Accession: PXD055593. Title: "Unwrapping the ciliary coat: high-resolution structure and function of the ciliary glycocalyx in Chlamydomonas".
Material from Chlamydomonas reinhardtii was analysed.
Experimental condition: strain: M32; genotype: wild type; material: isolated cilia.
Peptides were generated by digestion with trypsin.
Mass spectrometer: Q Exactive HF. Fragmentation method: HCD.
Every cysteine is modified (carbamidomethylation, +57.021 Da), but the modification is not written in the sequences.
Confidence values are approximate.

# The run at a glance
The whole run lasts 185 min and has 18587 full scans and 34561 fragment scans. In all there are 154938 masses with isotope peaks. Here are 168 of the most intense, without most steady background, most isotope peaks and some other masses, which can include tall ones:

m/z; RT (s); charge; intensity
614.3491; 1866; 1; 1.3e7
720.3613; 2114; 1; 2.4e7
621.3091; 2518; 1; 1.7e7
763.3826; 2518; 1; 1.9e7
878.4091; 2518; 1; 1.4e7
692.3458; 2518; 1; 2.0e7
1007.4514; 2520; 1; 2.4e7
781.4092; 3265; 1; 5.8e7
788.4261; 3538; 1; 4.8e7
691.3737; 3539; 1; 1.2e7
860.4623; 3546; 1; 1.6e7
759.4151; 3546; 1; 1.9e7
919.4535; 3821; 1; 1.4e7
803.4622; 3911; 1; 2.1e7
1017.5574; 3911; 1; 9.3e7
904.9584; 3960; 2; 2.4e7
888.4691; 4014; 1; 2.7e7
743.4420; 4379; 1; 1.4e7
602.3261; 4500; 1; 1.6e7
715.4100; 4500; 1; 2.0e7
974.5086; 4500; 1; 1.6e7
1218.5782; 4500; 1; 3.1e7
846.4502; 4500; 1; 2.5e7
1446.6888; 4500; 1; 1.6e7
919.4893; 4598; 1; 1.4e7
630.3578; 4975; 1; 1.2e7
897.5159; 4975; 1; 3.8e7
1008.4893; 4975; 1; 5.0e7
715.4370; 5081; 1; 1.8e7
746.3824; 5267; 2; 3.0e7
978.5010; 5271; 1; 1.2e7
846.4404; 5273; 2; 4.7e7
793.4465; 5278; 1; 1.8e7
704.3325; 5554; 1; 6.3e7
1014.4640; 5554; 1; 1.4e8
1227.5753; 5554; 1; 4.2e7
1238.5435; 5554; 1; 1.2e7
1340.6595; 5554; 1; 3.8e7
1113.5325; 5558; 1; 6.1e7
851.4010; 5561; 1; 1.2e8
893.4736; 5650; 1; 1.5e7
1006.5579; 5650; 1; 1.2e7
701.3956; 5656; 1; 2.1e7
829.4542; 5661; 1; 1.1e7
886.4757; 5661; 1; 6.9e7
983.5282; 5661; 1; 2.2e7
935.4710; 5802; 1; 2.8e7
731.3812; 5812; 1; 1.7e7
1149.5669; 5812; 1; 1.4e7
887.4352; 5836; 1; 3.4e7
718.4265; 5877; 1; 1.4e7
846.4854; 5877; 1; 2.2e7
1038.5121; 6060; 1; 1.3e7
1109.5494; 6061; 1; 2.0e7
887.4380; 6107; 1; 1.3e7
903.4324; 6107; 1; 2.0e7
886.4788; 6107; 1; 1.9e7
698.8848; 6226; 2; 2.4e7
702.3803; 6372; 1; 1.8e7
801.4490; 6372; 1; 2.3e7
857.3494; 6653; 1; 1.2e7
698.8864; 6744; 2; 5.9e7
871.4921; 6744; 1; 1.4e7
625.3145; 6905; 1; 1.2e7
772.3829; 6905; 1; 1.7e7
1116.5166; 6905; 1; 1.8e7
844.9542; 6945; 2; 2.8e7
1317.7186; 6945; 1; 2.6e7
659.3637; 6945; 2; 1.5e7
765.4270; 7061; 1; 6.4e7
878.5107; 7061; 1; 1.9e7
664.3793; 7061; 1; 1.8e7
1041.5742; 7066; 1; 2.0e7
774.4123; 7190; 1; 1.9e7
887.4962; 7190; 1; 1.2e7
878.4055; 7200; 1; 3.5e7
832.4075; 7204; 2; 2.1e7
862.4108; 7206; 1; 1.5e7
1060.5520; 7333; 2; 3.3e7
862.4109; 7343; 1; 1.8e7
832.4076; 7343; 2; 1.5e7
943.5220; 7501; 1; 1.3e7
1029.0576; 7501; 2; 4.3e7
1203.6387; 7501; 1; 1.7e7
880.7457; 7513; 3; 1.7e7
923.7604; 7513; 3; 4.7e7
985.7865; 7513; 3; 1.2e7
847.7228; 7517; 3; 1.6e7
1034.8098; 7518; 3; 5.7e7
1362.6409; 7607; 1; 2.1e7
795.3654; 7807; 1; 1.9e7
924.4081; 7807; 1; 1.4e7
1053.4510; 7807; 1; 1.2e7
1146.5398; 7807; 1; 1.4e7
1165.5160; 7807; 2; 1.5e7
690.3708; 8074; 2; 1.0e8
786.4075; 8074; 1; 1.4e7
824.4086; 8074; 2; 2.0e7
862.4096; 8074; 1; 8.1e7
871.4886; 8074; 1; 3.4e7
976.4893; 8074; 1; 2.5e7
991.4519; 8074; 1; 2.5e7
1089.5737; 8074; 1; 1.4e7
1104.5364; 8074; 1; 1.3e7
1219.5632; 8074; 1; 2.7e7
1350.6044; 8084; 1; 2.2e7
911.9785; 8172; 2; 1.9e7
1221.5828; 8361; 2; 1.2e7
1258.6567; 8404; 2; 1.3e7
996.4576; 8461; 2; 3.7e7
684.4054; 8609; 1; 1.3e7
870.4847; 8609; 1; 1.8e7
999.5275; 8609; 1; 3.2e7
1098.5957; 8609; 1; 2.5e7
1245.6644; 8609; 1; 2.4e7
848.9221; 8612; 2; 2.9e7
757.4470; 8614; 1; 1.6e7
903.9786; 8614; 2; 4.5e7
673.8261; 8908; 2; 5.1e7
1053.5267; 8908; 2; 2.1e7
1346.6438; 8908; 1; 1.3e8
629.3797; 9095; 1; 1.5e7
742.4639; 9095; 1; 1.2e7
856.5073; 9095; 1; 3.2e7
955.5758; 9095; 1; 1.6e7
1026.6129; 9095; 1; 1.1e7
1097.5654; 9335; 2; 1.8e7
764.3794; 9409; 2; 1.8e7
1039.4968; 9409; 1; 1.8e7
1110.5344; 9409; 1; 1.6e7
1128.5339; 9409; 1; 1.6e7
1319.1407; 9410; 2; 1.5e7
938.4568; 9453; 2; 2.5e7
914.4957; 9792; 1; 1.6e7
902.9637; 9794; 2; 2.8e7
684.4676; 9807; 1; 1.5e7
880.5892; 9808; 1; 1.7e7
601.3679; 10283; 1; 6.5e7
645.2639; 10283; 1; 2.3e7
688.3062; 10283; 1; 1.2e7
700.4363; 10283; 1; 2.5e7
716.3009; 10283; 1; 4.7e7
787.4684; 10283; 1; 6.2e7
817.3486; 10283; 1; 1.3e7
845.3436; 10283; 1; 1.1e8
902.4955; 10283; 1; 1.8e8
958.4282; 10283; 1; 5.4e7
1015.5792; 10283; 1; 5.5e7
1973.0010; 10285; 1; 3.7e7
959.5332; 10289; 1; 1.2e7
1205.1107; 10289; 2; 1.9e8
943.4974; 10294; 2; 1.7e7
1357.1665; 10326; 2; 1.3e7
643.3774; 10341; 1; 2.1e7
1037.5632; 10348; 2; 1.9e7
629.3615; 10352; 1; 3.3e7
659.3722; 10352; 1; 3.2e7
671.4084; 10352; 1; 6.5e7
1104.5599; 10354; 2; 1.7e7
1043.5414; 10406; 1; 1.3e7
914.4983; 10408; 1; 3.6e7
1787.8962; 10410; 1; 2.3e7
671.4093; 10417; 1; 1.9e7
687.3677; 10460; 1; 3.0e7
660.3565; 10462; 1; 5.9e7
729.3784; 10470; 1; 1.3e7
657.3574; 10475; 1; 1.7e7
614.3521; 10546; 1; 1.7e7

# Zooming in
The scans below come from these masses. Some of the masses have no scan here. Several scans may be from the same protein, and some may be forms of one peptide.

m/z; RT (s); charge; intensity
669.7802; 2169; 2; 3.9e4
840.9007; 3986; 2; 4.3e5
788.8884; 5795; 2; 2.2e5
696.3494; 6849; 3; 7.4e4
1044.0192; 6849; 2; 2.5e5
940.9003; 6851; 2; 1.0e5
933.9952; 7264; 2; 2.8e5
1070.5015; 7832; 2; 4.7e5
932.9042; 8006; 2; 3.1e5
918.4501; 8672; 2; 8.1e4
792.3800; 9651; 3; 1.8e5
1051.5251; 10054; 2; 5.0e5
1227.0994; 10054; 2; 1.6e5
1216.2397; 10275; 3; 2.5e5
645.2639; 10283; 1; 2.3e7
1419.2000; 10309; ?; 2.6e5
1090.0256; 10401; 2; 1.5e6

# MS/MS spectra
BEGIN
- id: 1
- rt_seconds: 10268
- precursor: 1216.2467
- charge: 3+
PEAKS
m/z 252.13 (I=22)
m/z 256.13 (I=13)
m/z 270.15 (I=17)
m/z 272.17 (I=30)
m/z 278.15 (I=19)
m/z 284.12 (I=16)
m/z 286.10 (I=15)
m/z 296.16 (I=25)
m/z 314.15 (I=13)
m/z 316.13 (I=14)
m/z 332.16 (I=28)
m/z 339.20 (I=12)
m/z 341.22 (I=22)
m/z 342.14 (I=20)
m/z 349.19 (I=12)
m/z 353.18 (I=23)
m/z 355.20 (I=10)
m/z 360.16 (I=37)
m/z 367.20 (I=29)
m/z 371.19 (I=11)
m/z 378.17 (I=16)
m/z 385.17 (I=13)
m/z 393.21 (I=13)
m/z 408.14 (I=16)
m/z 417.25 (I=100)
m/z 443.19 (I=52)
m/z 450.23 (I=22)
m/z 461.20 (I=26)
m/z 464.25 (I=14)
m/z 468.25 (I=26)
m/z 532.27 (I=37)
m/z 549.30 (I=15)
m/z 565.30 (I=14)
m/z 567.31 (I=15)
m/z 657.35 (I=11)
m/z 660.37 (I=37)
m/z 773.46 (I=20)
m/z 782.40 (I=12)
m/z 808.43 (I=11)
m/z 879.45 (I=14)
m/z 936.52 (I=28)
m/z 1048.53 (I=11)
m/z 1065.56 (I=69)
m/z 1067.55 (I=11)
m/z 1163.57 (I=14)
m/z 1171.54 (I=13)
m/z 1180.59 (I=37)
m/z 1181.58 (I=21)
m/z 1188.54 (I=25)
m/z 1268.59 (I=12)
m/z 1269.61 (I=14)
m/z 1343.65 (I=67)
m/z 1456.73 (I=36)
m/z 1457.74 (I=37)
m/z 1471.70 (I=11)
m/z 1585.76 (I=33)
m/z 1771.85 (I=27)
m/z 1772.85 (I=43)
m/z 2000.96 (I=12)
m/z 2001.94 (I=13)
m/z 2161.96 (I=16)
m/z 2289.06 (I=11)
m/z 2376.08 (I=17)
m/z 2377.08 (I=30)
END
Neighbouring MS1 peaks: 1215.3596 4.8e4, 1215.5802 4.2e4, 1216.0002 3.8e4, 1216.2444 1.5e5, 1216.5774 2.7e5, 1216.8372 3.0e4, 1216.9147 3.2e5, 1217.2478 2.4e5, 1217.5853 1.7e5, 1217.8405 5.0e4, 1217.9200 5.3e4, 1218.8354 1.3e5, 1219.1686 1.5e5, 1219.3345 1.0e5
Assigned peaks: y3 +LER = 417.25, y4 +D = 532.27, y5 +K = 660.37, y6 +I = 773.46, y7 +Y = 936.52, y8 +E = 1065.56, y9 +D = 1180.59, y10 +Y = 1343.65, y11 +I = 1456.73, y12 +E = 1585.76, y13 +W = 1771.85, y15 +TQ = 2000.96, y18 +GAC = 2289.06, y19 +S = 2376.08, y19++ = 1188.54, y25++ = 1471.70, b3 +ETF = 378.17, y8-NH3 = 1048.53, y9-NH3 = 1163.57, b3-H2O = 360.16, b4-H2O = 461.20, PTA-H2O internal = 252.13, PTA internal = 270.15, PPT-H2O internal = 278.15, PPT internal = 296.16, WE internal = 316.13, PPTA internal = 367.20, PTAT internal = 371.19, PPPT internal = 393.21, YDE internal = 408.14, PPPTA internal = 464.25, PPTAT internal = 468.25, PPTATV internal = 567.31, y11 13C = 1457.74, y13 13C = 1772.85, y19 13C = 2377.08
Proposed peptides:
- ETFTEPPPTATVSGACTQWEIYDEYIKDLER [secure, 99%]
From: Dynein, 78 kDa intermediate chain, flagellar outer arm (ODA9, Q39578)

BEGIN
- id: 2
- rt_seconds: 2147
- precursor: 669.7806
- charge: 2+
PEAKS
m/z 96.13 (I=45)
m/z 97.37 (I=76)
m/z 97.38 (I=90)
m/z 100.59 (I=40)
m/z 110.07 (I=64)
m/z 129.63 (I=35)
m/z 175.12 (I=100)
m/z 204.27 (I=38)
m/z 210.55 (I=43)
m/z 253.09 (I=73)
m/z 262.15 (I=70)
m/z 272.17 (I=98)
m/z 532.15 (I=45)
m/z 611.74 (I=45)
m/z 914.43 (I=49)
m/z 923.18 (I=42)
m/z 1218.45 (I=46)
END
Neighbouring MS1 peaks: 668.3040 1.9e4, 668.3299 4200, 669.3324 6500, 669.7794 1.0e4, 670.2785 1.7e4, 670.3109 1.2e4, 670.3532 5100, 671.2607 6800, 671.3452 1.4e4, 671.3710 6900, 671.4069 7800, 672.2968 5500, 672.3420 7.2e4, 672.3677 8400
Assigned peaks: y1 +R = 175.12, y2 +S = 262.15, y8 = 914.43, b2 +DH = 253.09, immonium H = 110.07
Proposed peptides:
- DHGDVEPPDDSR [favoured, 70%]
- something unlisted [outside chance, 30%]
From: Dynein, 78 kDa intermediate chain, flagellar outer arm (ODA9, Q39578), if the peptide is right

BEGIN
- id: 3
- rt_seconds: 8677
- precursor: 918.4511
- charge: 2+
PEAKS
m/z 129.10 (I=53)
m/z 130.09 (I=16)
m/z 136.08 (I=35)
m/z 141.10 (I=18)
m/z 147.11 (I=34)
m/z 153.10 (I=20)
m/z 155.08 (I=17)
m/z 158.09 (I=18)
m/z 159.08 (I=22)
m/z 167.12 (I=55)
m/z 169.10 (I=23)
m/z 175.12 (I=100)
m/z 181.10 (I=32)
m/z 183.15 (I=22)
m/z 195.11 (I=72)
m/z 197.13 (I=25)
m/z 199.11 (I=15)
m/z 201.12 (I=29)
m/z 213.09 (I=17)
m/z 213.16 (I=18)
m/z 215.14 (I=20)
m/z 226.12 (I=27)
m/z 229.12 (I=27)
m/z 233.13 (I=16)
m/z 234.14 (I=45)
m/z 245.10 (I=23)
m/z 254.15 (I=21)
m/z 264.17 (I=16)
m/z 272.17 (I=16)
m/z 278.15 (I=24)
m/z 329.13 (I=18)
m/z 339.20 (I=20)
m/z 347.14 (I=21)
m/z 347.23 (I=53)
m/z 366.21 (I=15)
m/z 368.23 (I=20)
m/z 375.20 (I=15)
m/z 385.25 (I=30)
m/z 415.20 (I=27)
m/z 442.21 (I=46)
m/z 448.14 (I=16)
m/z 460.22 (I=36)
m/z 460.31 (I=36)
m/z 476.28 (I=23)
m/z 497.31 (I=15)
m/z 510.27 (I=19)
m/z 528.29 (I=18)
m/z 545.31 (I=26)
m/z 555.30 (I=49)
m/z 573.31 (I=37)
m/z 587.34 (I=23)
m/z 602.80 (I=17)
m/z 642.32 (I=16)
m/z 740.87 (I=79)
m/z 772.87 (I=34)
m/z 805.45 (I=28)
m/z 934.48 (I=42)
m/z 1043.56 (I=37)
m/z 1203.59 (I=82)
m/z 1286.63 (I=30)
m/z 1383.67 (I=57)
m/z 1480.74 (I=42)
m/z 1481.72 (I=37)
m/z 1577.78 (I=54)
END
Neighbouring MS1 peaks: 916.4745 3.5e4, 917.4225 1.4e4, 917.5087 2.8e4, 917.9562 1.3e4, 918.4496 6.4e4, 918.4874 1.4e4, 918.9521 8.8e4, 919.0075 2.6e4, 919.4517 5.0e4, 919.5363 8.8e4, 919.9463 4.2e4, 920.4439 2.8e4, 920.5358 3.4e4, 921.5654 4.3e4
Assigned peaks: y1 +R = 175.12, y3 +PI = 385.25, y5 +AM = 587.34, y7 +AF = 805.45, y8 +E = 934.48, y11 +PGD = 1203.59, y14++ +PPM(ox) = 772.87, b2 +PP = 195.11, y1-NH3 = 158.09, y3-NH3 = 368.23, y12-CH4SO = 1286.63, y13-CH4SO = 1383.67, y14-CH4SO++ = 740.87, y15-CH4SO = 1577.78, a2 = 167.12, a3 = 264.17
Proposed peptides:
- PPPPPM(ox)PGDEAFAMPIR [secure, 99%]
From: Dynein, 78 kDa intermediate chain, flagellar outer arm (ODA9, Q39578)

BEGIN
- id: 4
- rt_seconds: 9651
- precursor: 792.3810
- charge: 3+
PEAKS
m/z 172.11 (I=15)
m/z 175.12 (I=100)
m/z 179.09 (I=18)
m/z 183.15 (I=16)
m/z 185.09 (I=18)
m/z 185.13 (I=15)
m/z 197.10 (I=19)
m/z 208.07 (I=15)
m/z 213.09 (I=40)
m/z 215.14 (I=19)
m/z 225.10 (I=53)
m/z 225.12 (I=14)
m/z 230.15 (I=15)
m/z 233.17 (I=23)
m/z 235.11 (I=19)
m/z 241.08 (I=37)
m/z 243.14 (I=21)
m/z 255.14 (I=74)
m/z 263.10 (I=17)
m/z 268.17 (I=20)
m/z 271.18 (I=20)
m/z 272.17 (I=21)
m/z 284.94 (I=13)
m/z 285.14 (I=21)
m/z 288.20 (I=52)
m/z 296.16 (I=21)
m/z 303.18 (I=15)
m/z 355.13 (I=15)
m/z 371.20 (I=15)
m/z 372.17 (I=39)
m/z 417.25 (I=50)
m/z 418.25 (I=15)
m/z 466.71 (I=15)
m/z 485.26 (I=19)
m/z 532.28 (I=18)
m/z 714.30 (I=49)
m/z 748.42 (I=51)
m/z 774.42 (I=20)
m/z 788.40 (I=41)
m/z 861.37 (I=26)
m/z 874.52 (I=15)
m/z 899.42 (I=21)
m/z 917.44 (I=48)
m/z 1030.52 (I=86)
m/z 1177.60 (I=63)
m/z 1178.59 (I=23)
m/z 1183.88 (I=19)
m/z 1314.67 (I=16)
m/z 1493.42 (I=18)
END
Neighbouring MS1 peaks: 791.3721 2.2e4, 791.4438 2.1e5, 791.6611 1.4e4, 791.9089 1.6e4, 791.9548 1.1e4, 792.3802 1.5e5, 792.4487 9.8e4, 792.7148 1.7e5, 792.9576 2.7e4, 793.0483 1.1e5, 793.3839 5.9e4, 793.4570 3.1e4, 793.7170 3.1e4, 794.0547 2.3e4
Assigned peaks: y1 +R = 175.12, y2 +L = 288.20, y3 +E = 417.25, y4 +D = 532.28, y6 +QQ = 788.40, y7 +E = 917.44, y8 +L = 1030.52, y9 +F = 1177.60, y10 +H = 1314.67, b2 +(pyro)-QE = 241.08, b6 = 714.30, b7 +F = 861.37, y2-NH3 = 271.18, y7-H2O = 899.42, a2 = 213.09, SH-CO internal = 197.10, LE-CO internal = 215.14, SH internal = 225.10, LE-H2O internal = 225.12, TK internal = 230.15, DF-CO internal = 235.11, LE internal = 243.14, DF internal = 263.10, HF internal = 285.14, LEQ internal = 371.20, SHF internal = 372.17
Proposed peptides:
- (pyro)-QEETKDFISHFLEQQDELR [secure, 99%]
From: Meiosis-specific nuclear structural protein 1 (CHLRE_17g737100v5, A0A2K3CRG7)

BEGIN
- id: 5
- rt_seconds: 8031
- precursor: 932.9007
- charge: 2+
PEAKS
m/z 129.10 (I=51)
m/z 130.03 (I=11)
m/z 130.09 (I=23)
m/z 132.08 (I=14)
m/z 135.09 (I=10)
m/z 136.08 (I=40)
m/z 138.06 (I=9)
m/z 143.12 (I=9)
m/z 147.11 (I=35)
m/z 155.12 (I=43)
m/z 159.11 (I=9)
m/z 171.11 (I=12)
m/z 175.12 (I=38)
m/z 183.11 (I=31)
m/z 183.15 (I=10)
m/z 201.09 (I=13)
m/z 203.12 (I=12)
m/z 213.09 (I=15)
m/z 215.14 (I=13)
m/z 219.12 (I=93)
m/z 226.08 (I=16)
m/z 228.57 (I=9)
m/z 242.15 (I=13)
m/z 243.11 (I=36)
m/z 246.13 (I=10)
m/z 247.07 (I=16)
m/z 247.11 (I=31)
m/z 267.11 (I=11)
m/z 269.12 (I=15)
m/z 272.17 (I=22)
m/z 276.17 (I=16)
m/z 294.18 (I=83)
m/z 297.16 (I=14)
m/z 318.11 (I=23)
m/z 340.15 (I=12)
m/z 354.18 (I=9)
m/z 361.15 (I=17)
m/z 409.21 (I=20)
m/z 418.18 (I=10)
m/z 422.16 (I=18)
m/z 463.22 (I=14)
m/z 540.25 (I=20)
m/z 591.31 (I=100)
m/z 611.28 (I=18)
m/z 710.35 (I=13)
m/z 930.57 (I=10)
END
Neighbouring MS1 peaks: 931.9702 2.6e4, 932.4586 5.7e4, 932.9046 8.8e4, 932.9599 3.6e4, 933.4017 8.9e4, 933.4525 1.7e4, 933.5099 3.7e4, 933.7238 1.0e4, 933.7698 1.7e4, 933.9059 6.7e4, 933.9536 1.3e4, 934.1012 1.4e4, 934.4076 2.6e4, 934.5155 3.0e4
Assigned peaks: y1 +K = 147.11, y2 +F = 294.18, y3 +D = 409.21, y4 +M = 540.25, y5 +A = 611.28, y6 +V = 710.35, b2 +M(ox)V = 247.11, b3 +N = 361.15, y1-H2O = 129.10, y1-NH3 = 130.09, y2-H2O = 276.17, b2-CH4SO = 183.11, b3-CH4SO = 297.16, a2 = 219.12, AMD internal = 318.11, immonium Y = 136.08
Proposed peptides:
- M(ox)VNQNMYEEVAMDFK [secure, 98%]
From: Dynein, 78 kDa intermediate chain, flagellar outer arm (ODA9, Q39578)

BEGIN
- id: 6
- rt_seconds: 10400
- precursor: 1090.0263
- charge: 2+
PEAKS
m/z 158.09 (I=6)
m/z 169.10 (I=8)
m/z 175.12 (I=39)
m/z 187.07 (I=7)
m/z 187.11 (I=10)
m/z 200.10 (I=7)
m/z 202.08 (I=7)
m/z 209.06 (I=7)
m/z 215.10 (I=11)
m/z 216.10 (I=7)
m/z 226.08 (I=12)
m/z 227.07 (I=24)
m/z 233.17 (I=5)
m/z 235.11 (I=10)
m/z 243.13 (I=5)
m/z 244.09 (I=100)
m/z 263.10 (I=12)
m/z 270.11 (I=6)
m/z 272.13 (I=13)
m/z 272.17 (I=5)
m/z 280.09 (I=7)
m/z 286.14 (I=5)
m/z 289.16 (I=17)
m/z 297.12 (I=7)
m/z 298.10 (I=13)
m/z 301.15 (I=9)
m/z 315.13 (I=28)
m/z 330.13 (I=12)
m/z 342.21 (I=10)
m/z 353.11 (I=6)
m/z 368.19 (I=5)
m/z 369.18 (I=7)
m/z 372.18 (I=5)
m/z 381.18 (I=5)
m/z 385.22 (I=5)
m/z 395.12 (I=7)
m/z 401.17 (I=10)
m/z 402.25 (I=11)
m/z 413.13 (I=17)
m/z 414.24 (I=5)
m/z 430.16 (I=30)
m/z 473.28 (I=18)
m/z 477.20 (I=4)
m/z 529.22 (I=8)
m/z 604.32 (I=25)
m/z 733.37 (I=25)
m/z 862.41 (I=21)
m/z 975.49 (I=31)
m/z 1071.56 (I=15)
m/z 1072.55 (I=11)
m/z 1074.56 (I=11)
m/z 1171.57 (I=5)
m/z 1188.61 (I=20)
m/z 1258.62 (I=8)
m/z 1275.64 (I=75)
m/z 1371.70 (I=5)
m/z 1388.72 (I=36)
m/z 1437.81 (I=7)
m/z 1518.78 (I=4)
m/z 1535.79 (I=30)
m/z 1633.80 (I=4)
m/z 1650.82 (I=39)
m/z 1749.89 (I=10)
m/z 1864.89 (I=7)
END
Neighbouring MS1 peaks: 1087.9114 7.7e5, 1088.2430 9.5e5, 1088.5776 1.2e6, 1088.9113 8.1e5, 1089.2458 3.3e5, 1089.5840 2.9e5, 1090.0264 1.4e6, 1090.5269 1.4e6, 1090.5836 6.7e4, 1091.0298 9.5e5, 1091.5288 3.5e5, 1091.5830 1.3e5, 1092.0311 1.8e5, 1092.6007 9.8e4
Assigned peaks: y1 +R = 175.12, y2 +N = 289.16, y3 +L = 402.25, y4 +A = 473.28, y5 +M = 604.32, y6 +E = 733.37, y7 +E = 862.41, y8 +L = 975.49, y9 +V = 1074.56, y10 +N = 1188.61, y11 +S = 1275.64, y12 +I = 1388.72, y13 +F = 1535.79, y14 +D = 1650.82, y15 +V = 1749.89, b2 +DQ = 244.09, b3 +A = 315.13, b4 +D = 430.16, b5 +V = 529.22, y1-NH3 = 158.09, y2-NH3 = 272.13, y3-NH3 = 385.22, y10-NH3 = 1171.57, y12-NH3 = 1371.70, y14-NH3 = 1633.80, b2-H2O = 226.08, b2-NH3 = 227.07, b3-H2O = 297.12, b3-NH3 = 298.10, b4-NH3 = 413.13, a2 = 216.10, AD internal = 187.07, DV-CO internal = 187.11, QA internal = 200.10, SN internal = 202.08, DV internal = 215.10, DF-CO internal = 235.11, LE internal = 243.13, DF internal = 263.10, ADV internal = 286.14, SNV internal = 301.15, DVD internal = 330.13, LEE internal = 372.18, ADVD internal = 401.17, DVDF internal = 477.20
Proposed peptides:
- DQADVDFISNVLEEMALNR [secure, 99%]
From: Meiosis-specific nuclear structural protein 1 (CHLRE_17g737100v5, A0A2K3CRG7)

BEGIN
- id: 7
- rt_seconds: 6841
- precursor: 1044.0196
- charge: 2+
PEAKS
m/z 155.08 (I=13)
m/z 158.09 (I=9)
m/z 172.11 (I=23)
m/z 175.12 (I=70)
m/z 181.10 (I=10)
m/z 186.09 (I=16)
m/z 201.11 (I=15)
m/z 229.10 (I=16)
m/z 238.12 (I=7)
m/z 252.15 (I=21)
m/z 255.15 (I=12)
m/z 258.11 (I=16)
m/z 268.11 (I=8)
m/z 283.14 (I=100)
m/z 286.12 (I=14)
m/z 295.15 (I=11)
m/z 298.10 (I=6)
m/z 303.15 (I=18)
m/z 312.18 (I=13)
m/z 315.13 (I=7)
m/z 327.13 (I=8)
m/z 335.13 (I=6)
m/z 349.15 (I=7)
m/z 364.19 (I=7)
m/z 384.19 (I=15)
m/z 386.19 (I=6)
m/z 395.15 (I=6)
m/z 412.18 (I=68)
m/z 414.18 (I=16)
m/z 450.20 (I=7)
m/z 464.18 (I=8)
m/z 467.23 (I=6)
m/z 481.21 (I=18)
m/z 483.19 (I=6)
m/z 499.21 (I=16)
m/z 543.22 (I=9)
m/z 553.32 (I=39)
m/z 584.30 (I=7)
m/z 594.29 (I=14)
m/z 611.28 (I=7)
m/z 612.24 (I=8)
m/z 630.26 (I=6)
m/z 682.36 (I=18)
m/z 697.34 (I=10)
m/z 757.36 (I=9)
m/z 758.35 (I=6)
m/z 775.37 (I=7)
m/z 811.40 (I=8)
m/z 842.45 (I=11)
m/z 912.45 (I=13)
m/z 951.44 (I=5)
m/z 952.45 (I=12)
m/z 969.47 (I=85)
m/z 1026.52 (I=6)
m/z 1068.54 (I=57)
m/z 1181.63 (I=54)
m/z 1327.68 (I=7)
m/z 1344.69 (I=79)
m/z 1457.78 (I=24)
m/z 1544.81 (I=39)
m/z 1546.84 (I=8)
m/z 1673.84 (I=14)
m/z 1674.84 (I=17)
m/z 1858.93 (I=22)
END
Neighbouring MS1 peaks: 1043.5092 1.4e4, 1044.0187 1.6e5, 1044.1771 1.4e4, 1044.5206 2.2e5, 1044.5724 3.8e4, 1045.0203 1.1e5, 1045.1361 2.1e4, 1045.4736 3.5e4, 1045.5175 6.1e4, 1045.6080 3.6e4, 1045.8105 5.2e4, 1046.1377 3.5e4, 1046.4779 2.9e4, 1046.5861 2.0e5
Assigned peaks: y1 +R = 175.12, y2 +H = 312.18, y5 +GAI = 553.32, y6 +E = 682.36, y7 +E = 811.40, y8 +T = 912.45, y9 +G = 969.47, y10 +V = 1068.54, y11 +L = 1181.63, y12 +Y = 1344.69, y13 +I = 1457.78, y14 +S = 1544.81, y15 +E = 1673.84, y17 +GQ = 1858.93, b2 +MP = 229.10, b3 +G = 286.12, b4 +Q = 414.18, b5 +E = 543.22, b6 +S = 630.26, y1-NH3 = 158.09, y2-NH3 = 295.15, y9-NH3 = 952.45, y12-NH3 = 1327.68, b3-H2O = 268.11, b6-H2O = 612.24, a2 = 201.11, a4 = 386.19, PG internal = 155.08, GQ internal = 186.09, QE internal = 258.11, PGQ internal = 283.14, GQE internal = 315.13, SIY internal = 364.19, PGQE internal = 412.18, PGQES internal = 499.21, y15 13C = 1674.84
Proposed peptides:
- MPGQESIYLVGTEEGAIHR [secure, 99%]
From: Dynein, 78 kDa intermediate chain, flagellar outer arm (ODA9, Q39578)

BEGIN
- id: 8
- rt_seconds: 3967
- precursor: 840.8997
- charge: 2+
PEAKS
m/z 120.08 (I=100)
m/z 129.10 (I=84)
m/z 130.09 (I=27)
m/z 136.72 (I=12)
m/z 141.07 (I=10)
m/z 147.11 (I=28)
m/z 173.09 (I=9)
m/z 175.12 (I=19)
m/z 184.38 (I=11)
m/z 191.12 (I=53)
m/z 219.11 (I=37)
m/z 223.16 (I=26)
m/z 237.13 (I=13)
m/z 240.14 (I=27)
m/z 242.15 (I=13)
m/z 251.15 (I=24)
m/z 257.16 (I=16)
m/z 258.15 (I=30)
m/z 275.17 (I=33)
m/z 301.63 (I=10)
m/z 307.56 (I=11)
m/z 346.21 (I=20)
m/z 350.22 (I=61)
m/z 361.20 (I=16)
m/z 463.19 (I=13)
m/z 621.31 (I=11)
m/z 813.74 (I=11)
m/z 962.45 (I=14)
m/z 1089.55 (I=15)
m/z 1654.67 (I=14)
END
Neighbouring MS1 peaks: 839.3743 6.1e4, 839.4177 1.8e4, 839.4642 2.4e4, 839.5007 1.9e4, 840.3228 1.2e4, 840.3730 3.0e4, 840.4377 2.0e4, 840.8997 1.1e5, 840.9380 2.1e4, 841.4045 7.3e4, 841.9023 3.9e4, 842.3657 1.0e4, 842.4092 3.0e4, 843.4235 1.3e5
Assigned peaks: y1 +K = 147.11, y2 +Q = 275.17, y3 +A = 346.21, b2 +FA = 219.11, b4 +ED = 463.19, b8 = 962.45, y1-H2O = 129.10, y1-NH3 = 130.09, y2-H2O = 257.16, y2-NH3 = 258.15, a2 = 191.12, immonium F = 120.08
Proposed peptides:
- FAEDEKLEQMNAQK [probable, 90%]
From: Meiosis-specific nuclear structural protein 1 (CHLRE_17g737100v5, A0A2K3CRG7)

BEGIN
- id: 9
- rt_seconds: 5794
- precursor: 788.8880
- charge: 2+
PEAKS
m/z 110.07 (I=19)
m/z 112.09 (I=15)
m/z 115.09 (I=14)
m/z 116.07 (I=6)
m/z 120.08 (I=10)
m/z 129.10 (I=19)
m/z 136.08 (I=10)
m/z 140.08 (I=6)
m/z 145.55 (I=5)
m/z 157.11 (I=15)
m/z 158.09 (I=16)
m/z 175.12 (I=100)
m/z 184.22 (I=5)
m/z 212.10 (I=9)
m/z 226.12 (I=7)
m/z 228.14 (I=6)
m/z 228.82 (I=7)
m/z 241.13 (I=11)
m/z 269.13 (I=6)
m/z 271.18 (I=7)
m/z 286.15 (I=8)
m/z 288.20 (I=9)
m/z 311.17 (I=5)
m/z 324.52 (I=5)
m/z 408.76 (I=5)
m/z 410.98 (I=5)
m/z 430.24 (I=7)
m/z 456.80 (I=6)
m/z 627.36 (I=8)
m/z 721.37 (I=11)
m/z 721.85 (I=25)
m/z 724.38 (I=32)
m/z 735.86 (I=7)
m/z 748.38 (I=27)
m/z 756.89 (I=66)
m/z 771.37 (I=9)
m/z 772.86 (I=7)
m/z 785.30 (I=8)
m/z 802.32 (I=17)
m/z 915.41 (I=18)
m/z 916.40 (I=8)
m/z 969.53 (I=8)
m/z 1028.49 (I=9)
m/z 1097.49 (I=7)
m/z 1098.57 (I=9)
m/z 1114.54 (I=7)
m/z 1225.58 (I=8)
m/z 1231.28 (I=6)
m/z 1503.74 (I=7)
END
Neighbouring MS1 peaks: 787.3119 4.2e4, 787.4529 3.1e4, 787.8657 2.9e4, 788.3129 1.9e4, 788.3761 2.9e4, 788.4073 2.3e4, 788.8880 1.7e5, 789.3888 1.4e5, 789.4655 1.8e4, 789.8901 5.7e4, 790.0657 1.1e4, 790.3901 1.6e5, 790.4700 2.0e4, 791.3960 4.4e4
Assigned peaks: y1 +R = 175.12, y2 +L = 288.20, b2 +RE = 286.15, b6 = 802.32, b7 +L = 915.41, b8 +I = 1028.49, y1-H2O = 157.11, y1-NH3 = 158.09, y2-NH3 = 271.18, y8-CH4SO = 969.53, b2-NH3 = 269.13, b6-NH3 = 785.30, precursor-CH4SO++ = 756.89, immonium R-NH3 = 112.09
Proposed peptides:
- REEEEELINM(ox)LR [secure, 99%]
From: Meiosis-specific nuclear structural protein 1 (CHLRE_17g737100v5, A0A2K3CRG7)

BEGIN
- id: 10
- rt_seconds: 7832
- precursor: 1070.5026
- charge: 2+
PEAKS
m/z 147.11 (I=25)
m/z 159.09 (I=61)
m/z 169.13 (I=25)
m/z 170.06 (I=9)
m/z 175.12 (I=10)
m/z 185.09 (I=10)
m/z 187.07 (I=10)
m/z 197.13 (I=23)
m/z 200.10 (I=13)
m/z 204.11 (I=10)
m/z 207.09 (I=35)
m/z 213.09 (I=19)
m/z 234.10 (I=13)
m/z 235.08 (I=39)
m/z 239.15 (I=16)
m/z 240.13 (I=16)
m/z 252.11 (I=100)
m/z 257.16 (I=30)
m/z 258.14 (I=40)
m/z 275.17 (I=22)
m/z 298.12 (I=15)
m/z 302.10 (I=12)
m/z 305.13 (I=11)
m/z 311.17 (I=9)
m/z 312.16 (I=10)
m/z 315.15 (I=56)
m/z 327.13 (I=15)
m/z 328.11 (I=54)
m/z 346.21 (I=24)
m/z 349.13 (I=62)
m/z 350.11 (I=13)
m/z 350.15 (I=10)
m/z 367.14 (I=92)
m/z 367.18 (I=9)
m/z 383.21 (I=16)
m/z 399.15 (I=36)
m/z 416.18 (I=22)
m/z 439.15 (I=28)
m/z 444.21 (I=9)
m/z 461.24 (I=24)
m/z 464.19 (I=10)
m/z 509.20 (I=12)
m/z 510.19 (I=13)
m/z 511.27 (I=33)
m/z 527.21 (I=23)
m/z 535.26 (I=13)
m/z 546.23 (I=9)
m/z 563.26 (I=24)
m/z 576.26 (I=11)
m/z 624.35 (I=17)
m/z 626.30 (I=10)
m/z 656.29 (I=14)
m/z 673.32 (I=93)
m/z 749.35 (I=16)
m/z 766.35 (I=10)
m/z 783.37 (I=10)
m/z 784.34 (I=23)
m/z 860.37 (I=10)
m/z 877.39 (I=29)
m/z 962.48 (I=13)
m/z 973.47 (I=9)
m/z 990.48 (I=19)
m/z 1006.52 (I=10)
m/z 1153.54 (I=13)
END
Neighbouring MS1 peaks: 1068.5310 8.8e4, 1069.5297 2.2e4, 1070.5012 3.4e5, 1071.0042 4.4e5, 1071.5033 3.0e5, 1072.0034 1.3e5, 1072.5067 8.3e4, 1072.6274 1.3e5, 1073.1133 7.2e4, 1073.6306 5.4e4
Assigned peaks: y1 +K = 147.11, y2 +Q = 275.17, y3 +A = 346.21, y4 +D = 461.24, y5 +D = 576.26, y6 +P = 673.32, b2 +HN = 252.11, b3 +D = 367.14, b4 +P = 464.19, b5 +V = 563.26, b6 +W = 749.35, b7 +Q = 877.39, b8 +I = 990.48, b9 +Y = 1153.54, y2-H2O = 257.16, y2-NH3 = 258.14, y4-NH3 = 444.21, y6-NH3 = 656.29, y7-H2O = 783.37, y7-NH3 = 784.34, b2-H2O = 234.10, b2-NH3 = 235.08, b3-H2O = 349.13, b3-NH3 = 350.11, b5-NH3 = 546.23, b7-NH3 = 860.37, b8-NH3 = 973.47, a5 = 535.26, a8 = 962.48, PV-CO internal = 169.13, DP-CO internal = 185.09, DA internal = 187.07, PV internal = 197.13, AQ internal = 200.10, DP internal = 213.09, DDA internal = 302.10, DPV internal = 312.16, WQ internal = 315.15, NDP internal = 327.13, PDD internal = 328.11, YW internal = 350.15, PVW internal = 383.21, PDDA internal = 399.15, PVWQ internal = 511.27, PDDAQ internal = 527.21, PVWQI internal = 624.35, immonium W = 159.09
Proposed peptides:
- HNDPVWQIYWQPDDAQK [secure, 99%]
From: a variant or close relative of Dynein, 78 kDa intermediate chain, flagellar outer arm (ODA9, Q39578)

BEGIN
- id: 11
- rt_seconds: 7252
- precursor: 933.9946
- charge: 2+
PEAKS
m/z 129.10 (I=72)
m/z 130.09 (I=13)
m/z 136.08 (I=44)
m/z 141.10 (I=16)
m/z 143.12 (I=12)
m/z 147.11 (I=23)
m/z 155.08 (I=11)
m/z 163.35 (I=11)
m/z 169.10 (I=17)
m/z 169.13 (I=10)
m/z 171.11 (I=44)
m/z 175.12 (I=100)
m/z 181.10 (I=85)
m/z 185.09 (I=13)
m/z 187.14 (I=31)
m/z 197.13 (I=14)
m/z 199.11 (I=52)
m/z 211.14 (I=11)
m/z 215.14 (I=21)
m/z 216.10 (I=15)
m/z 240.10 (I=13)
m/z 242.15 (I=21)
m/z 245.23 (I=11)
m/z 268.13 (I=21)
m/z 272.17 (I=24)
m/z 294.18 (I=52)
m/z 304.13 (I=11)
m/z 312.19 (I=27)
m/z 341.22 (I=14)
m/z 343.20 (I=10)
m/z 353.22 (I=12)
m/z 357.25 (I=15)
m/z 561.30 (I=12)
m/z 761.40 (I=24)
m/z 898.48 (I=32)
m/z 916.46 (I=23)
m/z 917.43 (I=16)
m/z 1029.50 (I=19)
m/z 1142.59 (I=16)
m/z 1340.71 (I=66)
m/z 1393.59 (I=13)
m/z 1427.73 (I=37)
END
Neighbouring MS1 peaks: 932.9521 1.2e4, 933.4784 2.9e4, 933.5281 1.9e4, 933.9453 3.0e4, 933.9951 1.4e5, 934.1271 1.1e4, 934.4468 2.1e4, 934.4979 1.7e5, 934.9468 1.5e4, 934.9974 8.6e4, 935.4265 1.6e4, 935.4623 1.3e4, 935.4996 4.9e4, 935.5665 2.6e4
Assigned peaks: y1 +R = 175.12, y5 = 561.30, y7 +SL = 761.40, y8 +H = 898.48, y9 +M = 1029.50, y10 +L = 1142.59, y12 +PT = 1340.71, y13 +S = 1427.73, b2 +PT = 199.11, b3 +L = 312.19, b2-H2O = 181.10, b3-H2O = 294.18, a2 = 171.11, SP internal = 185.09, TL-CO internal = 187.14, TL-H2O internal = 197.13, TL internal = 215.14, QS internal = 216.10, LQ internal = 242.15, TLQ internal = 343.20
Proposed peptides:
- PTLQSPTLMHSLGTLDR [secure, 99%]
From: Dynein, 78 kDa intermediate chain, flagellar outer arm (ODA9, Q39578)

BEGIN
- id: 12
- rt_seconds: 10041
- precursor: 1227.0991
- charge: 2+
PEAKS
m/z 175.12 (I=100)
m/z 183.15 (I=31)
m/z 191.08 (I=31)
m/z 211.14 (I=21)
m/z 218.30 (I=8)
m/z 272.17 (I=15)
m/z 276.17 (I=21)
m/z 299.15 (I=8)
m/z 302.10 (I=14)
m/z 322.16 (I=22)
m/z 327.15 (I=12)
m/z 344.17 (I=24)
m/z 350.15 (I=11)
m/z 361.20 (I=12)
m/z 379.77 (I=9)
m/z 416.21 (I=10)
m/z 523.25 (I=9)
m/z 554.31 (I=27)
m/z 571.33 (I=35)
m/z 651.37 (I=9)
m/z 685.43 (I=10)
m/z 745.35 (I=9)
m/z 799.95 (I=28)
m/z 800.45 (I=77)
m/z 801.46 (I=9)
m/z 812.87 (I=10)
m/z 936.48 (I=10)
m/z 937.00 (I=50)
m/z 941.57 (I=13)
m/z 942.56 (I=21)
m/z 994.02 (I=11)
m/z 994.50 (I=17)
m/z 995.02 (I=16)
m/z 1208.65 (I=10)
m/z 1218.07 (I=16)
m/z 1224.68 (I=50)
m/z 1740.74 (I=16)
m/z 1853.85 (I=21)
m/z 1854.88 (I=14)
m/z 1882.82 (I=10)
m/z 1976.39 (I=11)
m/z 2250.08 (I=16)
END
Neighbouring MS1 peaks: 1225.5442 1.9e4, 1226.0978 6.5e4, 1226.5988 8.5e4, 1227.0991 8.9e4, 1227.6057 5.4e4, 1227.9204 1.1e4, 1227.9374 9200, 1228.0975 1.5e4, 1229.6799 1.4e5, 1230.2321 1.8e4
Assigned peaks: y1 +R = 175.12, y2 +W = 361.20, y4 +PL = 571.33, y8 = 941.57, y11 +PGE = 1224.68, y14++ +AFR = 799.95, y17++ +ASD = 936.48, y18++ +D = 994.02, b2 +YW = 350.15, y2-NH3 = 344.17, y4-NH3 = 554.31, a2 = 322.16, DDA internal = 302.10, y14++ 13C = 800.45
Proposed peptides:
- YWDDASDAFRPGEGSLLPLWR picked at isotope +2 [probable, 90%]
From: Dynein, 78 kDa intermediate chain, flagellar outer arm (ODA9, Q39578)

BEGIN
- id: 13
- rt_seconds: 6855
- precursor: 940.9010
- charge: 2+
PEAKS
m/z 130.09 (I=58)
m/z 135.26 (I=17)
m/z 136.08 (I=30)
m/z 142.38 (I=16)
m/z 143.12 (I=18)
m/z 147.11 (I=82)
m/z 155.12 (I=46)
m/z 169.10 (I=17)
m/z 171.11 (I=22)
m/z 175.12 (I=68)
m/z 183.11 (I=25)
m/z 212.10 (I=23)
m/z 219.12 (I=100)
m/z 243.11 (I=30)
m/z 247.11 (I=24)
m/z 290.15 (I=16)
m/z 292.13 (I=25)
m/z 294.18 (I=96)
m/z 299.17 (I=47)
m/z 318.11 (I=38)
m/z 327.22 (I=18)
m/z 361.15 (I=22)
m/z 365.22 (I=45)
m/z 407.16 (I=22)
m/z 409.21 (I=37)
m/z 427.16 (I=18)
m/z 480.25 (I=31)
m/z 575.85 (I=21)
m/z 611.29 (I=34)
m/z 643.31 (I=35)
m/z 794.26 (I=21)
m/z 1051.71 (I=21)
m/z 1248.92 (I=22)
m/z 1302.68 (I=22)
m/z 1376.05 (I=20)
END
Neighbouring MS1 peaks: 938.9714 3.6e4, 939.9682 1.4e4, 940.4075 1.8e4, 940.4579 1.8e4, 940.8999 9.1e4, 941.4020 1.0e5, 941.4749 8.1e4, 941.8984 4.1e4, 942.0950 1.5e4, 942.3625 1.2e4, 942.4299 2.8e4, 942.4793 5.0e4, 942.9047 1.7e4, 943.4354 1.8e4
Against scan 5, this peptide measures about 16.00 Da heavier. Shared peaks include scan 5's b2, b3, y1, y2, y3 and y5.
Assigned peaks: y1 +K = 147.11, y2 +F = 294.18, y3 +D = 409.21, y5 +AM = 611.29, b2 +M(ox)V = 247.11, b3 +N = 361.15, y1-NH3 = 130.09, b2-CH4SO = 183.11, a2 = 219.12, VA-CO internal = 143.12, VA internal = 171.11, NQ internal = 243.11, AMD internal = 318.11, immonium Y = 136.08
Proposed peptides:
- M(ox)VNQNM(ox)YEEVAMDFK [probable, 90%]
From: Dynein, 78 kDa intermediate chain, flagellar outer arm (ODA9, Q39578)

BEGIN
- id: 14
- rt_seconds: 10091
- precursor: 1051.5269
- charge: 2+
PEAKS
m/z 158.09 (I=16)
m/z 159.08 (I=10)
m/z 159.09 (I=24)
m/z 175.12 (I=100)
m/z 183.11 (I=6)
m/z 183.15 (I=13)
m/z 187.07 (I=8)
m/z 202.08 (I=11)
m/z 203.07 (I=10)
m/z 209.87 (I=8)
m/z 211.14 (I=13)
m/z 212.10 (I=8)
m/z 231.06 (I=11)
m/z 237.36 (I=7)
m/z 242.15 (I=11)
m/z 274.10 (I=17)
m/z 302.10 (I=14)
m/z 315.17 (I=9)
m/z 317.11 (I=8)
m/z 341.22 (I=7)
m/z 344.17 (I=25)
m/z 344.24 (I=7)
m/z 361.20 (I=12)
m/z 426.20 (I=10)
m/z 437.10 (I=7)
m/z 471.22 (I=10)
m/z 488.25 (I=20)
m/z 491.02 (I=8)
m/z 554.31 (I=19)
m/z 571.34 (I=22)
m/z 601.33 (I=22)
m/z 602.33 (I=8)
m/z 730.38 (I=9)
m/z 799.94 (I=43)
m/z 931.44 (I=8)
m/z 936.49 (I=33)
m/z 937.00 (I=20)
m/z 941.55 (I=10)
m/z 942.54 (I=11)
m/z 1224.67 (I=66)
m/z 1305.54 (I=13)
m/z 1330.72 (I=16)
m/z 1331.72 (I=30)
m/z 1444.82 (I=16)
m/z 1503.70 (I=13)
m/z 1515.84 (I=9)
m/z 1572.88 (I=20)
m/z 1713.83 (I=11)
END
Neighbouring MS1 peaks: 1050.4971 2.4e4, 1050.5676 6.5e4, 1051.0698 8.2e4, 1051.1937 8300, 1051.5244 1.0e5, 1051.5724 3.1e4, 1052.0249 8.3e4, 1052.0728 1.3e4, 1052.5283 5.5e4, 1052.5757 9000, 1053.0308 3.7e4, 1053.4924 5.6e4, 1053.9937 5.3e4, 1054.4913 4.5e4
Assigned peaks: y1 +R = 175.12, y2 +W = 361.20, y4 +PL = 571.34, y8 = 941.55, y11 +PGE = 1224.67, y14++ +AFR = 799.94, y17++ +ASD = 936.49, b2 +DD = 231.06, b3 +A = 302.10, b13 = 1305.54, y1-NH3 = 158.09, y2-NH3 = 344.17, y4-NH3 = 554.31, a2 = 203.07, a3 = 274.10, AS internal = 159.08, LP-CO internal = 183.15, DA internal = 187.07, LP internal = 211.14, immonium W = 159.09
Proposed peptides:
- DDASDAFRPGEGSLLPLWR [secure, 99%]
From: Dynein, 78 kDa intermediate chain, flagellar outer arm (ODA9, Q39578)

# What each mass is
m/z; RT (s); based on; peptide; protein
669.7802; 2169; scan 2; DHGDVEPPDDSR (uncertain); ODA9, if the peptide is right
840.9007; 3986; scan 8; FAEDEKLEQMNAQK; Meiosis-specific nuclear structural protein 1 (A0A2K3CRG7)
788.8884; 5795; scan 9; REEEEELINM(ox)LR; Meiosis-specific nuclear structural protein 1 (A0A2K3CRG7)
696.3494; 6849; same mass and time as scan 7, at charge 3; MPGQESIYLVGTEEGAIHR; ODA9
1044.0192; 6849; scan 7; MPGQESIYLVGTEEGAIHR; ODA9
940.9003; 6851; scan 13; M(ox)VNQNM(ox)YEEVAMDFK; ODA9
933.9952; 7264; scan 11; PTLQSPTLMHSLGTLDR; ODA9
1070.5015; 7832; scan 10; HNDPVWQIYWQPDDAQK; a variant or close relative of ODA9
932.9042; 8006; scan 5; M(ox)VNQNMYEEVAMDFK; ODA9
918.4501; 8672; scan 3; PPPPPM(ox)PGDEAFAMPIR; ODA9
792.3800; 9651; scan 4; (pyro)-QEETKDFISHFLEQQDELR; Meiosis-specific nuclear structural protein 1 (A0A2K3CRG7)
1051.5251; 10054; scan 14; DDASDAFRPGEGSLLPLWR; ODA9
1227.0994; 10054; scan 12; YWDDASDAFRPGEGSLLPLWR picked at isotope +2; ODA9
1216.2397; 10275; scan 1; ETFTEPPPTATVSGACTQWEIYDEYIKDLER; ODA9
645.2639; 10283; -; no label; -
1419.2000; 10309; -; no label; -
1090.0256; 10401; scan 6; DQADVDFISNVLEEMALNR; Meiosis-specific nuclear structural protein 1 (A0A2K3CRG7)

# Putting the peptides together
- Scans 1, 3, 5, 7, 10, 11, 12, 13 and 14: 8 peptides of Dynein, 78 kDa intermediate chain, flagellar outer arm (ODA9, Q39578) or of its close relatives. Scan 2 may belong here too.
- Scans 4, 6, 8 and 9: 4 peptides of Meiosis-specific nuclear structural protein 1 (CHLRE_17g737100v5, A0A2K3CRG7). These scans cover residues 249-267, 324-335, 394-407 and 480-498 of its 505 residues.